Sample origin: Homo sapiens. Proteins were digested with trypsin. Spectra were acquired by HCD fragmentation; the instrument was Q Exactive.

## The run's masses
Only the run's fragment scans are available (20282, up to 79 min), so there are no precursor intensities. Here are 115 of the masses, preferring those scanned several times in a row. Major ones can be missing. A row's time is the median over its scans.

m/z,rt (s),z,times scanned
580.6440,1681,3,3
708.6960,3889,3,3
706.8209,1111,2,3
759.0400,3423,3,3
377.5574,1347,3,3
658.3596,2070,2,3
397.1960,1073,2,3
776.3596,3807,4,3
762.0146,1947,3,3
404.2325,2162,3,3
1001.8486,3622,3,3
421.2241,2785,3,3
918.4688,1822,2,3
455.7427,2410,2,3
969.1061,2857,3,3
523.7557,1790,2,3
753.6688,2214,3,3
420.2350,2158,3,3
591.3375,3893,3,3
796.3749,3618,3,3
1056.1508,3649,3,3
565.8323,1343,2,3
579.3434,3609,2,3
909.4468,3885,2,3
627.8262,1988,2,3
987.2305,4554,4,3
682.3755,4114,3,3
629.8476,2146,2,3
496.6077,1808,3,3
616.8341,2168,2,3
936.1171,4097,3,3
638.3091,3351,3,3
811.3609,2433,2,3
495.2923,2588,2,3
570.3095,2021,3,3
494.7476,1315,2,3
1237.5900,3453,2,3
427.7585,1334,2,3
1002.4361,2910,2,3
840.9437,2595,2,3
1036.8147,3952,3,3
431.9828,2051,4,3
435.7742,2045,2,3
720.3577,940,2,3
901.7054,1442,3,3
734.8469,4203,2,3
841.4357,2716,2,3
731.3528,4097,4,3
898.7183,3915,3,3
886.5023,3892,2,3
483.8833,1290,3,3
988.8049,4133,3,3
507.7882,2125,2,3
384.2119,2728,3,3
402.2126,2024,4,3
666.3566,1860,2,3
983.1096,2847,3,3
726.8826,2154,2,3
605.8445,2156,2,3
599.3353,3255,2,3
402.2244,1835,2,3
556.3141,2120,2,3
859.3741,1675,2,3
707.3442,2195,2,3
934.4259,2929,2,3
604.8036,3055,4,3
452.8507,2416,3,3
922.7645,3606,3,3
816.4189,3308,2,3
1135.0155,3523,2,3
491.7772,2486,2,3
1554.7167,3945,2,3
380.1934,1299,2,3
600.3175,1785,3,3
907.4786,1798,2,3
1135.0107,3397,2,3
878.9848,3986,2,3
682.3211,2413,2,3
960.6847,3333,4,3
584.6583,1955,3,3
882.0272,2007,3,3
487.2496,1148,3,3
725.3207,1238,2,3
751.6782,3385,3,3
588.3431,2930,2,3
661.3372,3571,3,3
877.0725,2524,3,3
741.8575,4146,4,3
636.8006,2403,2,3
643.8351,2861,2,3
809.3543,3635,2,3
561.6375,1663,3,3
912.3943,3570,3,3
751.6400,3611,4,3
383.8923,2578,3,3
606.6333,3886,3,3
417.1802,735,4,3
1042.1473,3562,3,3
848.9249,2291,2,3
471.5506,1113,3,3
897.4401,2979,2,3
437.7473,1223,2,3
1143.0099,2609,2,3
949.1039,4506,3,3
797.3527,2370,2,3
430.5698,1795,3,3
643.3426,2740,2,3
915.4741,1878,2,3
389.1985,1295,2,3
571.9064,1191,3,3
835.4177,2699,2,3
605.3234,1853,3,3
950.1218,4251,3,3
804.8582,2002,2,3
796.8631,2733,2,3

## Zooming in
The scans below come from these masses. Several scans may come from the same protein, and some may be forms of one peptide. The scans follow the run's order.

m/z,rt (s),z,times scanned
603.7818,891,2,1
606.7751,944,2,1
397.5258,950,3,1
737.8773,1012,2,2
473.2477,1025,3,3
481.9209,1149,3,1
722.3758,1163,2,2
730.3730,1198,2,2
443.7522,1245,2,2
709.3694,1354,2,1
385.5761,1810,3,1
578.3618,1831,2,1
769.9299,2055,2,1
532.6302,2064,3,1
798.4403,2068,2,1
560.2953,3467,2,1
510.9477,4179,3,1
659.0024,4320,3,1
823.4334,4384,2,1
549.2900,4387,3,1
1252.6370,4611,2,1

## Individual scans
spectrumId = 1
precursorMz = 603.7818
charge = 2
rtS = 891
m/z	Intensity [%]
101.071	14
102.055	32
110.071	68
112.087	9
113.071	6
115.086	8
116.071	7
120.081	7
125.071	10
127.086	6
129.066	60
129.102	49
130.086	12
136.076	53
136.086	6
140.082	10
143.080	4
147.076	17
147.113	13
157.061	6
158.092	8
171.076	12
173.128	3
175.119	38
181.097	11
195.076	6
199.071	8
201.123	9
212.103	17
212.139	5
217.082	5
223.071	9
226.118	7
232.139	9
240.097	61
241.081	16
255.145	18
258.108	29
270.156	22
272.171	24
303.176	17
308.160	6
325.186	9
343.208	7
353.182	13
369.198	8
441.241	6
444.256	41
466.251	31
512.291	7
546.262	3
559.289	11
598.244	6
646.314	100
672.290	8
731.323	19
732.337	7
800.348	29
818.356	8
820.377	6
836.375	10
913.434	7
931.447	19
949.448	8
Candidates: not identified

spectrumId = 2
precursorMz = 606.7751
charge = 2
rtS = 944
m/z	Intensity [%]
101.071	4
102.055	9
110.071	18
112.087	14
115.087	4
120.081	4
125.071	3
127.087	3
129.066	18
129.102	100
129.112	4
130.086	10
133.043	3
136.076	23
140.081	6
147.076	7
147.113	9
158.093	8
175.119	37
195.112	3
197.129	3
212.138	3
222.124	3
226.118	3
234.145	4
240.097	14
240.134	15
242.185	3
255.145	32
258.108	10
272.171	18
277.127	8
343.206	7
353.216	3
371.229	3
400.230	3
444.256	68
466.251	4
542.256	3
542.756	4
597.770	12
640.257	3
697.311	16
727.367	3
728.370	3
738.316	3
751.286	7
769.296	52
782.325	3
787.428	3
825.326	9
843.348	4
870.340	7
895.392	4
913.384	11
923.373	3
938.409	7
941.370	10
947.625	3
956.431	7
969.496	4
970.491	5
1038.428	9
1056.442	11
Candidates:
- EQLSSSDTAPR with a sodium ion in place of a proton (+21.982 Da) (unlocalised), 90%
Protein: Basic helix-loop-helix ARNT-like protein 1 (BMAL1, O00327)
Assignments:
444.26	y4
769.30	b7
175.12	y1
255.15	y2-NH3
272.17	y2
240.10	b2-H2O
112.09	imm. R-NH3
597.77	precursor-H2O++
913.38	a9
941.37	b9
258.11	b2
102.06	a1
1038.43	b10
825.33	y8-NH3
158.09	y1-NH3
938.41	y9-NH3
751.29	b7-H2O
870.34	b8
343.21	y3
129.11	imm. R
101.07	imm. Q
923.37	b9-H2O
542.26	y10++

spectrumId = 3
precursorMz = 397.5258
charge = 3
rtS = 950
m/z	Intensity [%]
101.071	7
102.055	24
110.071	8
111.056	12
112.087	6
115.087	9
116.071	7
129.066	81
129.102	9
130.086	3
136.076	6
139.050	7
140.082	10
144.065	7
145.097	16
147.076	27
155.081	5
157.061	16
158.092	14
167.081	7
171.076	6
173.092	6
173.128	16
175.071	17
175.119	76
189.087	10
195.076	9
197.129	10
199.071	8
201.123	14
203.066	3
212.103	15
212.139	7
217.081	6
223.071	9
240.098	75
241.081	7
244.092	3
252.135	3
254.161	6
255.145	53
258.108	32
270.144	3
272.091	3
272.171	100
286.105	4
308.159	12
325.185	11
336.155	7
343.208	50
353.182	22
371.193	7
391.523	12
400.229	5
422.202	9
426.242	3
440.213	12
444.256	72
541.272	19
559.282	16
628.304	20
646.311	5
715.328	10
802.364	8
Compared with scan 2, the neutral mass is about 21.98 Da lighter. Shared peaks include that scan's b2, y1, y2, y3 and y4.
Candidates:
- EQLSSSDTAPR, 99%
Protein: Basic helix-loop-helix ARNT-like protein 1 (BMAL1, O00327)
Assignments:
272.17	y2
175.12	y1
240.10	b2-H2O
444.26	y4
255.15	y2-NH3
343.21	y3
258.11	b2
147.08	SS-CO internal
102.06	a1
353.18	b3-H2O
628.30	y6-H2O
541.27	y5-H2O
175.07	SS internal
559.28	y5
157.06	SS-H2O internal
173.13	LS-CO internal
145.10	TA-CO internal
201.12	LS internal
158.09	y1-NH3
391.52	precursor-H2O+++
440.21	b4-H2O
189.09	DT-CO internal
802.36	y8-H2O
199.07	DT-H2O internal
241.08	b2-NH3
101.07	imm. Q
371.19	b3
254.16	y2-H2O
173.09	TA internal
217.08	DT internal
112.09	imm. R-NH3
646.31	y6
155.08	TA-H2O internal
426.24	y4-H2O
270.14	TAP internal
252.14	TAP-H2O internal
203.07	SD internal

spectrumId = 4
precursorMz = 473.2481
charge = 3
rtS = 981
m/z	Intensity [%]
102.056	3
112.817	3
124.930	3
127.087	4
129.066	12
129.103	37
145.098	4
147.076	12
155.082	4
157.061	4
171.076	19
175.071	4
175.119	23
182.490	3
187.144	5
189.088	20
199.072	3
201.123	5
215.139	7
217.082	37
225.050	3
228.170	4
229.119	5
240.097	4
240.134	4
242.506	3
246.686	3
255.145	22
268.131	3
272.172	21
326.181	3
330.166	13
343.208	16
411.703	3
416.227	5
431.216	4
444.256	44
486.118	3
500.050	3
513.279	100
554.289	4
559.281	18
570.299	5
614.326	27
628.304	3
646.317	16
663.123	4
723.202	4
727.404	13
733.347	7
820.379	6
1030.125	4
Against scan 3, this peptide measures about 227.17 Da heavier. The peaks in common include that scan's y1, y2, y3, y4, y5 and y6.
Candidates:
- VKEQLSSSDTAPR, 98%
Protein: Basic helix-loop-helix ARNT-like protein 1 (BMAL1, O00327)
Assignments:
444.26	y4
175.12	y1
255.15	y2-NH3
272.17	y2
559.28	y5
646.32	y6
343.21	y3
733.35	y7
820.38	y8
228.17	b2
102.06	imm. E
628.30	y6-H2O
326.18	y3-NH3

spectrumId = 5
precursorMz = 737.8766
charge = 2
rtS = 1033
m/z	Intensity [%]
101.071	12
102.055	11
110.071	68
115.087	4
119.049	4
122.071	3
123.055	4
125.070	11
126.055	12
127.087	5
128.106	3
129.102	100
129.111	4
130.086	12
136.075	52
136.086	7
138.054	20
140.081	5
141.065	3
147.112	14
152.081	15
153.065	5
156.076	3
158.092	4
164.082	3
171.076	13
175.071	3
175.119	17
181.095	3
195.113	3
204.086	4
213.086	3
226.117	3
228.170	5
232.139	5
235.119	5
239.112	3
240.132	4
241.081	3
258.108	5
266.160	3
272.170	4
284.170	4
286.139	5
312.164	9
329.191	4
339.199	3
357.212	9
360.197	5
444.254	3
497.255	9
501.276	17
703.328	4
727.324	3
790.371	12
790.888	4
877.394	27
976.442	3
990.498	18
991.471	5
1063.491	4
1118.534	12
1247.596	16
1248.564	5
Candidates:
- VKEQLSSSD[Carbamidomethyl]TAPR, 35%
Protein: Basic helix-loop-helix ARNT-like protein 1 (BMAL1, O00327), if the peptide is right
Assignments:
877.39	y8
990.50	y9
175.12	y1
1247.60	y11
1118.53	y10
101.07	imm. Q
790.37	y7
102.06	imm. E
357.21	b3
228.17	b2
272.17	y2
129.11	imm. R
703.33	y6
158.09	y1-NH3
444.25	y4
339.20	b3-H2O

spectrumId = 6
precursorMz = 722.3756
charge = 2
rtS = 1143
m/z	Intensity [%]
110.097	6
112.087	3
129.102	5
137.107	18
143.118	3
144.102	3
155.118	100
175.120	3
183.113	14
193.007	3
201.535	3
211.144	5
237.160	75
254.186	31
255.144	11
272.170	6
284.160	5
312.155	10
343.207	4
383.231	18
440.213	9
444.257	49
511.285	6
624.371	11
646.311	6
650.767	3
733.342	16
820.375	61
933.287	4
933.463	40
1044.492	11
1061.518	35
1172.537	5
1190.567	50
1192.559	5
Compared with scan 4, this peptide measures about 26.01 Da heavier. The peaks in common include that scan's y1, y2, y3, y4, y6, y7 and y8. Moved by the same mass: scan 4's b2 to 254.19.
Candidates:
- [Delta:H(2)C(2)]-VKEQLSSSDTAPR, 80%
Protein: Basic helix-loop-helix ARNT-like protein 1 (BMAL1, O00327), if the peptide is right
Assignments:
237.16	b2-NH3
820.38	y8
1190.57	y11
444.26	y4
933.46	y9
1061.52	y10
254.19	b2
383.23	b3
733.34	y7
1044.49	y10-NH3
624.37	b5
255.14	y2-NH3
272.17	y2
511.29	b4
646.31	y6
1172.54	y11-H2O
343.21	y3
175.12	y1
112.09	imm. R-NH3

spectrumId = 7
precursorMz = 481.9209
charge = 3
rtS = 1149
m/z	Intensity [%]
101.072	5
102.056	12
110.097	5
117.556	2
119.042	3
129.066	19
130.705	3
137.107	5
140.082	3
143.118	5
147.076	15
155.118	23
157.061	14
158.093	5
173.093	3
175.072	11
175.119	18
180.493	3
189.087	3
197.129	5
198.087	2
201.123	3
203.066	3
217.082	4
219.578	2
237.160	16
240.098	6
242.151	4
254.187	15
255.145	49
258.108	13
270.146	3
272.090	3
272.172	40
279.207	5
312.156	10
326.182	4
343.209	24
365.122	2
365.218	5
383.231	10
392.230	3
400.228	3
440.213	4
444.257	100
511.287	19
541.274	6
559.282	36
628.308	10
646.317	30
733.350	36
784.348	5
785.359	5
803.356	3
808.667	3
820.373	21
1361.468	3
Relative to scan 4, this peptide measures about 26.02 Da heavier. The peaks in common include that scan's y1, y2, y3, y4, y5, y6, y7 and y8. Shifted by that mass: that scan's b2 to 254.19.
Candidates:
- [Delta:H(2)C(2)]-VKEQLSSSDTAPR, 75%
Protein: Basic helix-loop-helix ARNT-like protein 1 (BMAL1, O00327), if the peptide is right
Assignments:
444.26	y4
255.15	y2-NH3
272.17	y2
733.35	y7
559.28	y5
646.32	y6
343.21	y3
820.37	y8
511.29	b4
175.12	y1
237.16	b2-NH3
147.08	SS-CO internal
254.19	b2
157.06	SS-H2O internal
258.11	EQ internal
102.06	imm. E
175.07	SS internal
383.23	b3
628.31	y6-H2O
240.10	EQ-H2O internal
541.27	y5-H2O
158.09	y1-NH3
365.22	b3-H2O
101.07	imm. Q
242.15	QL internal
217.08	DT internal
326.18	y3-NH3
803.36	y8-NH3
270.15	TAP internal
203.07	SD internal
201.12	LS internal
189.09	DT-CO internal
173.09	TA internal

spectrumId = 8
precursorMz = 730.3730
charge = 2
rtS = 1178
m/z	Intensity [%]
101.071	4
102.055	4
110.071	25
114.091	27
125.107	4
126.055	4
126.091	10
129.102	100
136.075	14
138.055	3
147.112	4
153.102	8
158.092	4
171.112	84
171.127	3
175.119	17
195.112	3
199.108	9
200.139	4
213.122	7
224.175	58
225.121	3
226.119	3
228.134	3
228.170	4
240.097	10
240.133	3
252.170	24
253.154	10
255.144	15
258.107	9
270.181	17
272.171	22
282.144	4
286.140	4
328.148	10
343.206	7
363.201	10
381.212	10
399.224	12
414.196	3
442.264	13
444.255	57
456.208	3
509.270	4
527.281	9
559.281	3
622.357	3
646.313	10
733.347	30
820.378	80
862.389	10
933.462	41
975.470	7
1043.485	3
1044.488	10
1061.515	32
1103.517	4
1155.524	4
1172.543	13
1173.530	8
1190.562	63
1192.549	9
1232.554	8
Against scan 4, this peptide measures about 42.01 Da heavier. The peaks in common include scan 4's y1, y2, y3, y4, y5, y6, y7 and y8. Moved by the same mass: scan 4's b2 to 270.18.
Candidates:
- [Acetyl]-VKEQLSSSDTAPR, 80%
- VK[Acetyl]EQLSSSDTAPR, 5%
Protein: Basic helix-loop-helix ARNT-like protein 1 (BMAL1, O00327)
Assignments (top candidate):
820.38	y8
1190.56	y11
444.26	y4
933.46	y9
1061.52	y10
733.35	y7
114.09	a1
252.17	b2-H2O
272.17	y2
175.12	y1
270.18	b2
255.14	y2-NH3
1172.54	y11-H2O
399.22	b3
253.15	b2-NH3
381.21	b3-H2O
240.10	EQ-H2O internal
646.31	y6
1044.49	y10-NH3
527.28	b4
258.11	EQ internal
1173.53	y11-NH3
343.21	y3
101.07	imm. Q
102.06	imm. E
158.09	y1-NH3
509.27	b4-H2O
622.36	b5-H2O
559.28	y5

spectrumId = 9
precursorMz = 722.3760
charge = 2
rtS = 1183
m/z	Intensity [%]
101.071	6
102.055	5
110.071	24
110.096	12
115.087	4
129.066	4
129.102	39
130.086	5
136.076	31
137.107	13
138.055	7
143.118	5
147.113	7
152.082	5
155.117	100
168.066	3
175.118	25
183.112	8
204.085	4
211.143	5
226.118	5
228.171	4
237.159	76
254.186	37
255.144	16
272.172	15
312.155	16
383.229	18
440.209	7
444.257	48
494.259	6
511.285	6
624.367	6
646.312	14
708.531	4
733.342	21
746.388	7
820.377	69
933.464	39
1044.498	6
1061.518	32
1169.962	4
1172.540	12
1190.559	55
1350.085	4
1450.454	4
Relative to scan 4, this peptide measures about 26.01 Da heavier. Shared peaks include that scan's y1, y2, y4, y6, y7 and y8. Moved by the same mass: that scan's b2 to 254.19.
Candidates:
- [Delta:H(2)C(2)]-VKEQLSSSDTAPR, 75%
Protein: Basic helix-loop-helix ARNT-like protein 1 (BMAL1, O00327), if the peptide is right
Assignments:
237.16	b2-NH3
820.38	y8
1190.56	y11
444.26	y4
933.46	y9
254.19	b2
1061.52	y10
175.12	y1
733.34	y7
383.23	b3
255.14	y2-NH3
272.17	y2
646.31	y6
1172.54	y11-H2O
511.29	b4
1044.50	y10-NH3
494.26	b4-NH3
101.07	imm. Q
624.37	b5
102.06	imm. E

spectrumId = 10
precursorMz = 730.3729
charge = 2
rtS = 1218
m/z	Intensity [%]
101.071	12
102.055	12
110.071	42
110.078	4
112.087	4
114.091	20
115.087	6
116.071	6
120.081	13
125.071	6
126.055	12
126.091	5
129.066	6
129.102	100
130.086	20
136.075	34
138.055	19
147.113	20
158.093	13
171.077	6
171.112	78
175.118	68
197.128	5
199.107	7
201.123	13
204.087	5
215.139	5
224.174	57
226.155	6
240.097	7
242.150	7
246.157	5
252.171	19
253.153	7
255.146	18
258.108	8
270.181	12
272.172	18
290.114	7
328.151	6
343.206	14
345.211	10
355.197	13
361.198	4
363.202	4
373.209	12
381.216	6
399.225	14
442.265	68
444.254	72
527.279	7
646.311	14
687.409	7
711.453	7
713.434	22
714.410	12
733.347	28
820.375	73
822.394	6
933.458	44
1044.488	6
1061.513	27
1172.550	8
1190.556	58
Against scan 4, this peptide measures about 42.01 Da heavier. The peaks in common include that scan's y1, y2, y3, y4, y6, y7 and y8. Shifted by that mass: scan 4's b2 to 270.18.
Candidates:
- [Acetyl]-VKEQLSSSDTAPR, 85%
Protein: Basic helix-loop-helix ARNT-like protein 1 (BMAL1, O00327)
Assignments:
820.38	y8
444.25	y4
175.12	y1
1190.56	y11
933.46	y9
733.35	y7
1061.51	y10
114.09	a1
252.17	b2-H2O
272.17	y2
255.15	y2-NH3
343.21	y3
646.31	y6
399.23	b3
158.09	y1-NH3
201.12	LS internal
355.20	b6-H2O++
270.18	b2
102.06	imm. E
101.07	imm. Q
258.11	EQ internal
1172.55	y11-H2O
240.10	EQ-H2O internal
527.28	b4
242.15	QL internal
253.15	b2-NH3
1044.49	y10-NH3
381.22	b3-H2O
112.09	imm. R-NH3

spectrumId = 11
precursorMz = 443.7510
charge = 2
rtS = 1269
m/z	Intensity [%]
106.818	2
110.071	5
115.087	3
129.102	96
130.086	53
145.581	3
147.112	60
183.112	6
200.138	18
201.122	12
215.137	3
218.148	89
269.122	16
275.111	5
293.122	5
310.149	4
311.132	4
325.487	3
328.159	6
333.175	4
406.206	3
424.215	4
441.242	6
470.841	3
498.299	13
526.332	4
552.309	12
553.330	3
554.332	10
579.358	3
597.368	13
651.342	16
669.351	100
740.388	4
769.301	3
Candidates:
- [Acetyl]-ERLIDAK, 85%
Protein: Basic helix-loop-helix ARNT-like protein 1 (BMAL1, O00327)
Assignments:
669.35	b5
129.10	y1-H2O
218.15	y2
147.11	y1
130.09	y1-NH3
200.14	y2-H2O
651.34	b5-H2O
498.30	RLID internal
201.12	y2-NH3
554.33	b4
441.24	b3
328.16	b2
333.18	y3
740.39	b6
311.13	b2-NH3
424.22	b3-NH3
526.33	a4
310.15	b2-H2O

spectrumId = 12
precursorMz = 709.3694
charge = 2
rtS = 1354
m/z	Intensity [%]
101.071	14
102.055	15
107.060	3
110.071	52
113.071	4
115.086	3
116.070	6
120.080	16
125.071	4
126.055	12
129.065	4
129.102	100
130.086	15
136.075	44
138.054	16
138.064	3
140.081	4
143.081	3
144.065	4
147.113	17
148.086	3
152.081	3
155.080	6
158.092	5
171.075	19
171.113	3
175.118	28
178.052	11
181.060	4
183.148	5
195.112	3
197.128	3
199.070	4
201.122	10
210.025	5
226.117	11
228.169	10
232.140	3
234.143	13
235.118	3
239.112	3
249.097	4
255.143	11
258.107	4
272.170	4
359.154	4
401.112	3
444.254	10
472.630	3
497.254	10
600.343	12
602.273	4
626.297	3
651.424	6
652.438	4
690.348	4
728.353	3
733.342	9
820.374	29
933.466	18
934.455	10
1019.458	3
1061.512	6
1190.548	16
The same neutral mass as scan 4, in a different charge state, but 6 min later. The peaks in common include scan 4's b2, y1, y2, y4, y7 and y8.
Candidates:
- VKEQLSSSDTAPR, 98%
Protein: Basic helix-loop-helix ARNT-like protein 1 (BMAL1, O00327)
Assignments:
820.37	y8
175.12	y1
1190.55	y11
102.06	imm. E
101.07	imm. Q
255.14	y2-NH3
444.25	y4
228.17	b2
733.34	y7
1061.51	y10
158.09	y1-NH3
272.17	y2

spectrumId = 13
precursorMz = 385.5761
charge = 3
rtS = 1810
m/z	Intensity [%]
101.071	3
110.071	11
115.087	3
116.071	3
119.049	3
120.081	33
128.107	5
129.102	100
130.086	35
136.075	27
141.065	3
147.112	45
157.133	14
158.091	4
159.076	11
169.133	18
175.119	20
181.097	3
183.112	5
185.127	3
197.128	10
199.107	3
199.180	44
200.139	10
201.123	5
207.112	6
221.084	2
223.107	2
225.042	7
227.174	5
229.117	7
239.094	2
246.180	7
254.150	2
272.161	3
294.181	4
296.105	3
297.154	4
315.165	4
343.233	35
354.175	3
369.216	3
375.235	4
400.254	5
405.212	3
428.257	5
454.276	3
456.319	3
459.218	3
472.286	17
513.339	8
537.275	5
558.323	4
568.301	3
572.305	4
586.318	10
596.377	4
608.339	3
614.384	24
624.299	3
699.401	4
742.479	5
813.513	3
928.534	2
Candidates:
- LIDAKTGLPVK, 99%
Protein: Basic helix-loop-helix ARNT-like protein 1 (BMAL1, O00327)
Assignments:
129.10	y1-H2O
147.11	y1
199.18	a2
130.09	y1-NH3
343.23	y3
614.38	y6
513.34	y5
246.18	y2
400.25	KTGL internal
742.48	y7
227.17	b2
596.38	y6-H2O
315.17	DAK internal
699.40	b7
813.51	y8
456.32	y4
272.16	TGL internal
928.53	y9
254.15	TGL-H2O internal

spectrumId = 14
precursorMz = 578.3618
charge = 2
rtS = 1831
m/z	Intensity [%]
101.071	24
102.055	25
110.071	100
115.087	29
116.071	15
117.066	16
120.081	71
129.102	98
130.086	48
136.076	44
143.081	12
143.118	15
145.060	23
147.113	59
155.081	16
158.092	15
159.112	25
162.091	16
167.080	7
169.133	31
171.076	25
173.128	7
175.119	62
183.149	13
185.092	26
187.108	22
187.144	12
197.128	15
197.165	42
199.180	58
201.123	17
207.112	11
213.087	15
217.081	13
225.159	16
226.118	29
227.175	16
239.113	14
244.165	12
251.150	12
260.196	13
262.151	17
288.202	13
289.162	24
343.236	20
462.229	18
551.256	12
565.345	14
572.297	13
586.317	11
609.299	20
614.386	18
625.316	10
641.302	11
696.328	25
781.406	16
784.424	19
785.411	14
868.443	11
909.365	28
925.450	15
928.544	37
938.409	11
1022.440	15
Candidates:
- LIDAKTGLPVK with an M+1 precursor, 50%
Protein: Basic helix-loop-helix ARNT-like protein 1 (BMAL1, O00327), if the peptide is right
Assignments:
129.10	y1-H2O
147.11	y1
199.18	a2
130.09	y1-NH3
928.54	y9
343.24	y3
614.39	y6
227.18	b2

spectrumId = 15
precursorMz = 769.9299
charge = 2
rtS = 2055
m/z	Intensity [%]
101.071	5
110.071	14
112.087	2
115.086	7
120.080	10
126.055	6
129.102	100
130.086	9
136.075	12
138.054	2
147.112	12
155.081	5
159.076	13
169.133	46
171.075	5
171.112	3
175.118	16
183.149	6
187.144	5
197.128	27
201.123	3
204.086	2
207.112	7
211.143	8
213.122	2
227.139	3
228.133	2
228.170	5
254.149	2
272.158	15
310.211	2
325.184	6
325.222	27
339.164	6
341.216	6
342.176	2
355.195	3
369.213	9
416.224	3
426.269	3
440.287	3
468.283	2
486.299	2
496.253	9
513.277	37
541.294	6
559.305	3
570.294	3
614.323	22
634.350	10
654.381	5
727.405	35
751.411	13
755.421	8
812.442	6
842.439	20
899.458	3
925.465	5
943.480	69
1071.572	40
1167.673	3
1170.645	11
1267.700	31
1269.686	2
Candidates:
- TGLPVKTDITPGPSR, 99%
Protein: Basic helix-loop-helix ARNT-like protein 1 (BMAL1, O00327)
Assignments:
943.48	y9
169.13	PV-CO internal
1071.57	y10
513.28	y5
727.41	y7
1267.70	y12
325.22	PVK internal
197.13	PV internal
614.32	y6
842.44	y8
175.12	y1
272.16	b3
159.08	b2
1170.65	y11
634.35	y12++
369.21	b4
496.25	y5-NH3
211.14	LP internal
812.44	b8
541.29	PVKTD internal
341.22	a4
183.15	LP-CO internal
339.16	PGPS internal
228.17	VK internal
925.47	y9-H2O
155.08	PG internal
654.38	PVKTDI internal
171.11	GL internal
426.27	PVKT internal
440.29	a5
416.22	y4
254.15	b3-H2O
310.21	LPV internal
112.09	imm. R-NH3
468.28	b5
342.18	y3-NH3

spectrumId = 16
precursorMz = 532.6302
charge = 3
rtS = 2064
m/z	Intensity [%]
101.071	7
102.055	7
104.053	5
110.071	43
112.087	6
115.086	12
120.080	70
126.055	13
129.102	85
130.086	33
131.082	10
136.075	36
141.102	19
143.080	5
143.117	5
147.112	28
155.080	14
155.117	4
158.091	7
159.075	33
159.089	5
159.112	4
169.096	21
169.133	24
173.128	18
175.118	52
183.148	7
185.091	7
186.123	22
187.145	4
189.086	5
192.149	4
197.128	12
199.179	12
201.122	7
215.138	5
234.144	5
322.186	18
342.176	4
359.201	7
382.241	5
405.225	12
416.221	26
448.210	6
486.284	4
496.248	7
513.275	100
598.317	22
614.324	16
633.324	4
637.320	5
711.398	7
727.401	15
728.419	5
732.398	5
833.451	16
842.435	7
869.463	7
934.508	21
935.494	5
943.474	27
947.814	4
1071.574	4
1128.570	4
Candidates:
- [Carbamidomethyl]-TGLPVKTDITPGPSR, 40%
- TGLPVK[Carbamidomethyl]TDITPGPSR, 15%
Protein: Basic helix-loop-helix ARNT-like protein 1 (BMAL1, O00327), if the peptide is right
Assignments (top candidate):
513.28	y5
175.12	y1
159.08	b1
943.47	y9
416.22	y4
614.32	y6
727.40	y7
131.08	a1
869.46	b8
359.20	y3
496.25	y5-NH3
158.09	y1-NH3
842.44	y8
112.09	imm. R-NH3
1071.57	y10
342.18	y3-NH3

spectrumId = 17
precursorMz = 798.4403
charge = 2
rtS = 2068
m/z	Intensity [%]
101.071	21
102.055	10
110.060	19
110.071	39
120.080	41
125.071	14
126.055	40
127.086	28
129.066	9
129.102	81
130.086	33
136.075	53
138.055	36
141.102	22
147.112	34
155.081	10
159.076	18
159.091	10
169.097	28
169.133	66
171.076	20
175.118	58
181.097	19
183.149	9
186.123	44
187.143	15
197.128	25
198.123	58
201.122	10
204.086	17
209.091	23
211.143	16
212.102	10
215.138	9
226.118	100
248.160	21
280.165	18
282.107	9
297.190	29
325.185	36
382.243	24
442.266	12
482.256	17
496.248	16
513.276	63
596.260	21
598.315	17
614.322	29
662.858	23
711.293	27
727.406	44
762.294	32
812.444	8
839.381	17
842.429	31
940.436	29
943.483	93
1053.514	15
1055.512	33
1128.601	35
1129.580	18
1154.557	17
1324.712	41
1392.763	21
Relative to scan 15, this peptide measures about 57.02 Da heavier. Recurring here: that scan's b2, y1, y5, y6, y7, y8 and y9. Moved by the same mass, divided by the ion's charge: that scan's y10 to 1128.60, y12 to 1324.71, y12++ to 662.86.
Candidates:
- TGLPVK[Carbamidomethyl]TDITPGPSR, 90%
Protein: Basic helix-loop-helix ARNT-like protein 1 (BMAL1, O00327)
Assignments:
943.48	y9
513.28	y5
175.12	y1
727.41	y7
1324.71	y12
1128.60	y10
842.43	y8
614.32	y6
382.24	PVK[Carbamidomethyl] internal
662.86	y12++
159.08	b2
598.32	PVK[Carbamidomethyl]TD internal
496.25	y5-NH3

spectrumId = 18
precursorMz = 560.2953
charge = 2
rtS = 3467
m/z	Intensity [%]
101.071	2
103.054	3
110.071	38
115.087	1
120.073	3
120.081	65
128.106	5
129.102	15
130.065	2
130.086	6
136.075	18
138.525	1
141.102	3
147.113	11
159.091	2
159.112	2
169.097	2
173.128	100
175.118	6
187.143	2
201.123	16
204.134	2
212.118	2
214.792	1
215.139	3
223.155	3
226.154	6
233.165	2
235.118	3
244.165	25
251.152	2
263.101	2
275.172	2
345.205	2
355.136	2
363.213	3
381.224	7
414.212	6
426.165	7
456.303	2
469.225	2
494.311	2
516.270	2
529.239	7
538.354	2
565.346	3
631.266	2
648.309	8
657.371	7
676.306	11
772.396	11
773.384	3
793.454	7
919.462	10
Candidates:
- SLFDYLHPK, 99%
Protein: Basic helix-loop-helix ARNT-like protein 1 (BMAL1, O00327)
Assignments:
173.13	a2
120.08	imm. F
110.07	imm. H
244.17	y2
136.08	imm. Y
201.12	b2
129.10	y1-H2O
772.40	y6
147.11	y1
919.46	y7
657.37	y5
426.17	FDY internal
381.22	y3
529.24	DYLH internal
414.21	YLH internal
226.15	y2-H2O
130.09	y1-NH3
235.12	HP internal
363.21	y3-H2O
223.16	LH-CO internal
251.15	LH internal
494.31	y4
263.10	FD internal

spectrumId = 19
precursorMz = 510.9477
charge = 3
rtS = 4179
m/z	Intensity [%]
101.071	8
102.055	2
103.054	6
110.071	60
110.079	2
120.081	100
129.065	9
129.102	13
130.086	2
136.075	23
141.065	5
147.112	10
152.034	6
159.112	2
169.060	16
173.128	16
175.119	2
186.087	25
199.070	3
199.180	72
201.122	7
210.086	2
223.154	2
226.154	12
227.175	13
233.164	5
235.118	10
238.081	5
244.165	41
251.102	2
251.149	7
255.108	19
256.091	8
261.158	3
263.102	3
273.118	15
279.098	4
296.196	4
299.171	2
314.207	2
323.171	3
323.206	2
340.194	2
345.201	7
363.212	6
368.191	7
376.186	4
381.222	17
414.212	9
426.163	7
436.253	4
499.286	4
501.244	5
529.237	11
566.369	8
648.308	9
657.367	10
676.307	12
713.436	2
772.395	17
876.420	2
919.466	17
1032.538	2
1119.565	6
Against scan 18, the neutral mass is about 411.25 Da heavier. Recurring here: that scan's y1, y2, y3, y5, y6 and y7.
Candidates:
- LIGQSLFDYLHPK, 99%
Protein: Basic helix-loop-helix ARNT-like protein 1 (BMAL1, O00327)
Assignments:
120.08	imm. F
199.18	a2
110.07	imm. H
244.17	y2
186.09	GQ internal
136.08	imm. Y
255.11	GQS-H2O internal
772.40	y6
919.47	y7
381.22	y3
173.13	SL-CO internal
273.12	GQS internal
129.10	y1-H2O
227.18	b2
226.15	y2-H2O
529.24	DYLH internal
235.12	HP internal
657.37	y5
147.11	y1
414.21	YLH internal
101.07	imm. Q
201.12	SL internal
426.16	FDY internal
251.15	LH internal
1119.57	y9
363.21	y3-H2O
233.16	LF-CO internal
279.10	DY internal
499.29	b5
376.19	LFD internal
261.16	LF internal
263.10	FD internal
251.10	DY-CO internal
130.09	y1-NH3
223.15	LH-CO internal
299.17	IGQ internal
1032.54	y8

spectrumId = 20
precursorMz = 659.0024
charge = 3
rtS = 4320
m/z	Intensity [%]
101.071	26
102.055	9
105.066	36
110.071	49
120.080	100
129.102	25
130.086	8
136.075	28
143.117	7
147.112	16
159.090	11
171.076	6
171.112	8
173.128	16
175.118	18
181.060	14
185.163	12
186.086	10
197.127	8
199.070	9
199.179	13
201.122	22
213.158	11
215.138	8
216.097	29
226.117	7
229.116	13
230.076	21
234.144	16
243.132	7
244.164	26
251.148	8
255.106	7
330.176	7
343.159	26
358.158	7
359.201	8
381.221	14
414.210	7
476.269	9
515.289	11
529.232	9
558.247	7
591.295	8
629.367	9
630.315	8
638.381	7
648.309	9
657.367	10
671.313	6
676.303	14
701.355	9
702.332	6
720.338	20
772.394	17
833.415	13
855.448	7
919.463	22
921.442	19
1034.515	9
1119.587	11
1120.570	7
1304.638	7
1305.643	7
Against scan 19, this peptide measures about 444.16 Da heavier. The peaks in common include that scan's y1, y2, y3, y5, y6 and y7.
Candidates:
- SQNDLIGQSLFDYLHPK, 99%
Protein: Basic helix-loop-helix ARNT-like protein 1 (BMAL1, O00327)
Assignments:
120.08	imm. F
110.07	imm. H
216.10	b2
136.08	imm. Y
101.07	imm. Q
343.16	NDL internal
244.16	y2
129.10	y1-H2O
919.46	y7
772.39	y6
147.11	y1
381.22	y3
657.37	y5
199.07	b2-NH3
130.09	y1-NH3
414.21	YLH internal
558.25	b5

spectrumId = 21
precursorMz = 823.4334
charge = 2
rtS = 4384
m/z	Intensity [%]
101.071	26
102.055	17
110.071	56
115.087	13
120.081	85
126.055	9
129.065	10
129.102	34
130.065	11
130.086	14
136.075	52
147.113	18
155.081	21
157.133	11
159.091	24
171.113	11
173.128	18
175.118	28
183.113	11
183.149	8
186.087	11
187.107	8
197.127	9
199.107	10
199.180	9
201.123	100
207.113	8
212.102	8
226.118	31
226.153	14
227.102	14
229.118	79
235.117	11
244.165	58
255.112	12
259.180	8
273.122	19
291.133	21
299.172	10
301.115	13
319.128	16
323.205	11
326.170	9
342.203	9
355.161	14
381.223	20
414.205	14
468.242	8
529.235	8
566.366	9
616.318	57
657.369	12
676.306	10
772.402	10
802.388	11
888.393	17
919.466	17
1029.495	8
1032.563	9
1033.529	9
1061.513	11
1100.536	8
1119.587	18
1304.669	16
Against scan 19, the neutral mass is about 115.03 Da heavier. The peaks in common include scan 19's y1, y2, y3, y5, y6, y7 and y9. Moved by the same mass: scan 19's b2 to 342.20 (b3 here).
Candidates:
- DLIGQSLFDYLHPK, 99%
Protein: Basic helix-loop-helix ARNT-like protein 1 (BMAL1, O00327)
Assignments:
201.12	a2
120.08	imm. F
229.12	b2
244.17	y2
110.07	imm. H
136.08	imm. Y
129.10	y1-H2O
101.07	imm. Q
381.22	y3
147.11	y1
1119.59	y9
919.47	y7
1304.67	y11
130.09	y1-NH3
226.15	y2-H2O
657.37	y5
235.12	HP internal
171.11	IG internal
186.09	GQ internal
772.40	y6
299.17	IGQ internal
1032.56	y8
342.20	b3

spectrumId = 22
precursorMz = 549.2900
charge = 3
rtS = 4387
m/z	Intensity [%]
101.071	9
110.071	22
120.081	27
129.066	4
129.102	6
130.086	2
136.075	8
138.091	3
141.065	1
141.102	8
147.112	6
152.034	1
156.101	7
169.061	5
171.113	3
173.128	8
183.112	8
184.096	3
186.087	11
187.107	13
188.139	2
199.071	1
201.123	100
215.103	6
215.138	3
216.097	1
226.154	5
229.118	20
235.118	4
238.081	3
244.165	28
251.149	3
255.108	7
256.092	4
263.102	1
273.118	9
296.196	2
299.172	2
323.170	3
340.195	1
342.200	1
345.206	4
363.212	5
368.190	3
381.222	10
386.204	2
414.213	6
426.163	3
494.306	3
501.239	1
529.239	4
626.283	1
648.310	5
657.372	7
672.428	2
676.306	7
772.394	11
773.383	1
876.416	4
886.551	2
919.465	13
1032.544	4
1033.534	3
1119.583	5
The same neutral mass as scan 21, in a different charge state and at about the same time. The peaks in common include that scan's y1, y2, y3, y5, y6, y7, y8 and y9.
Candidates:
- DLIGQSLFDYLHPK, 99%
Protein: Basic helix-loop-helix ARNT-like protein 1 (BMAL1, O00327)
Assignments:
201.12	a2
244.17	y2
120.08	imm. F
110.07	imm. H
229.12	b2
919.47	y7
772.39	y6
186.09	GQ internal
381.22	y3
101.07	imm. Q
273.12	GQS internal
136.08	imm. Y
657.37	y5
255.11	GQS-H2O internal
147.11	y1
129.10	y1-H2O
414.21	YLH internal
1119.58	y9
226.15	y2-H2O
363.21	y3-H2O
235.12	HP internal
529.24	DYLH internal
1032.54	y8
426.16	FDY internal
171.11	IG internal
251.15	LH internal
494.31	y4
299.17	IGQ internal
386.20	IGQS internal
130.09	y1-NH3
216.10	QS internal
263.10	FD internal
342.20	b3

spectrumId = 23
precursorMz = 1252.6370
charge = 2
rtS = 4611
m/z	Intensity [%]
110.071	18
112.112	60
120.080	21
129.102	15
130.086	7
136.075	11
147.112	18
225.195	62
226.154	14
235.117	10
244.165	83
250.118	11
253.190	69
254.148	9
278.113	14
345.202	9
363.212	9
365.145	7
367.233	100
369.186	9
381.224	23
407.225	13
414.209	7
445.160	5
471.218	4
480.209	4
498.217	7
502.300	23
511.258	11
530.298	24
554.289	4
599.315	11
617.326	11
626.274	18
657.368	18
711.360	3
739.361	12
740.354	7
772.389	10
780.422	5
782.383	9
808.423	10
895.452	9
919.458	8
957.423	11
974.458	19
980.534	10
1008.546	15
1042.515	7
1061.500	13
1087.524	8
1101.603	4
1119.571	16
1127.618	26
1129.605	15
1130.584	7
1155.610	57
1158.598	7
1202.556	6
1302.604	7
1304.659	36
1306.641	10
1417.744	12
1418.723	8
Relative to scan 20, this peptide measures about 529.27 Da heavier. The peaks in common include that scan's y1, y2, y3, y5, y6 and y7. Shifted by that mass: that scan's b5 to 1087.52 (b9 here).
Candidates:
- [Delta:H(2)C(2)]-ILNYSQNDLIGQSLFDYLHPK, 90%
Protein: Basic helix-loop-helix ARNT-like protein 1 (BMAL1, O00327)
Assignments:
367.23	b3
244.17	y2
253.19	b2
225.20	a2
112.11	a1
1304.66	y11
530.30	b4
381.22	y3
502.30	a4
120.08	imm. F
974.46	b8
147.11	y1
657.37	y5
110.07	imm. H
1119.57	y9
129.10	y1-H2O
278.11	NY internal
226.15	y2-H2O
1417.74	y12
250.12	NY-CO internal
136.08	imm. Y
617.33	b5
957.42	b8-NH3
599.32	b5-H2O
235.12	HP internal
772.39	y6
363.21	y3-H2O
1087.52	b9
919.46	y7
365.15	NYS internal
414.21	YLH internal
130.09	y1-NH3
471.22	QNDL internal

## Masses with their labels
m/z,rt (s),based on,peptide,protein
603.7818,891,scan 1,no label,-
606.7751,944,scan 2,"EQLSSSDTAPR and a sodium ion in place of a proton (+21.982 Da), position not fixed by the fragments",BMAL1
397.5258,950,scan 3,EQLSSSDTAPR,BMAL1
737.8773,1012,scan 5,VKEQLSSSD[Carbamidomethyl]TAPR (only a guess),"BMAL1, if the peptide is right"
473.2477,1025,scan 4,VKEQLSSSDTAPR,BMAL1
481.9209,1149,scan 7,[Delta:H(2)C(2)]-VKEQLSSSDTAPR (uncertain),"BMAL1, if the peptide is right"
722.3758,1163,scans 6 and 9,[Delta:H(2)C(2)]-VKEQLSSSDTAPR (uncertain),"BMAL1, if the peptide is right"
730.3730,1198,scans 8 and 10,[Acetyl]-VKEQLSSSDTAPR,BMAL1
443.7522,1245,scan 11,[Acetyl]-ERLIDAK,BMAL1
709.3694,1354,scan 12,VKEQLSSSDTAPR,BMAL1
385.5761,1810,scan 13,LIDAKTGLPVK,BMAL1
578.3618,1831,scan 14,LIDAKTGLPVK with an M+1 precursor (only a guess),"BMAL1, if the peptide is right"
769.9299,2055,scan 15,TGLPVKTDITPGPSR,BMAL1
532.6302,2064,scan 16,[Carbamidomethyl]-TGLPVKTDITPGPSR (only a guess),"BMAL1, if the peptide is right"
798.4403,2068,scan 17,TGLPVK[Carbamidomethyl]TDITPGPSR,BMAL1
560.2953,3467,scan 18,SLFDYLHPK,BMAL1
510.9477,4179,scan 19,LIGQSLFDYLHPK,BMAL1
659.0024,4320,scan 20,SQNDLIGQSLFDYLHPK,BMAL1
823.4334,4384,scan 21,DLIGQSLFDYLHPK,BMAL1
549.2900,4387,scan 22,DLIGQSLFDYLHPK,BMAL1
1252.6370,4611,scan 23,[Delta:H(2)C(2)]-ILNYSQNDLIGQSLFDYLHPK,BMAL1

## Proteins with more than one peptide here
- Scans 2, 3, 4, 8, 10, 11, 12, 13, 15, 17, 18, 19, 20, 21, 22 and 23: 10 peptides of Basic helix-loop-helix ARNT-like protein 1 (BMAL1, O00327). These scans cover residues 179-199 and 204-238 of its 626 residues. Scans 5, 6, 7, 9, 14 and 16 may belong here too.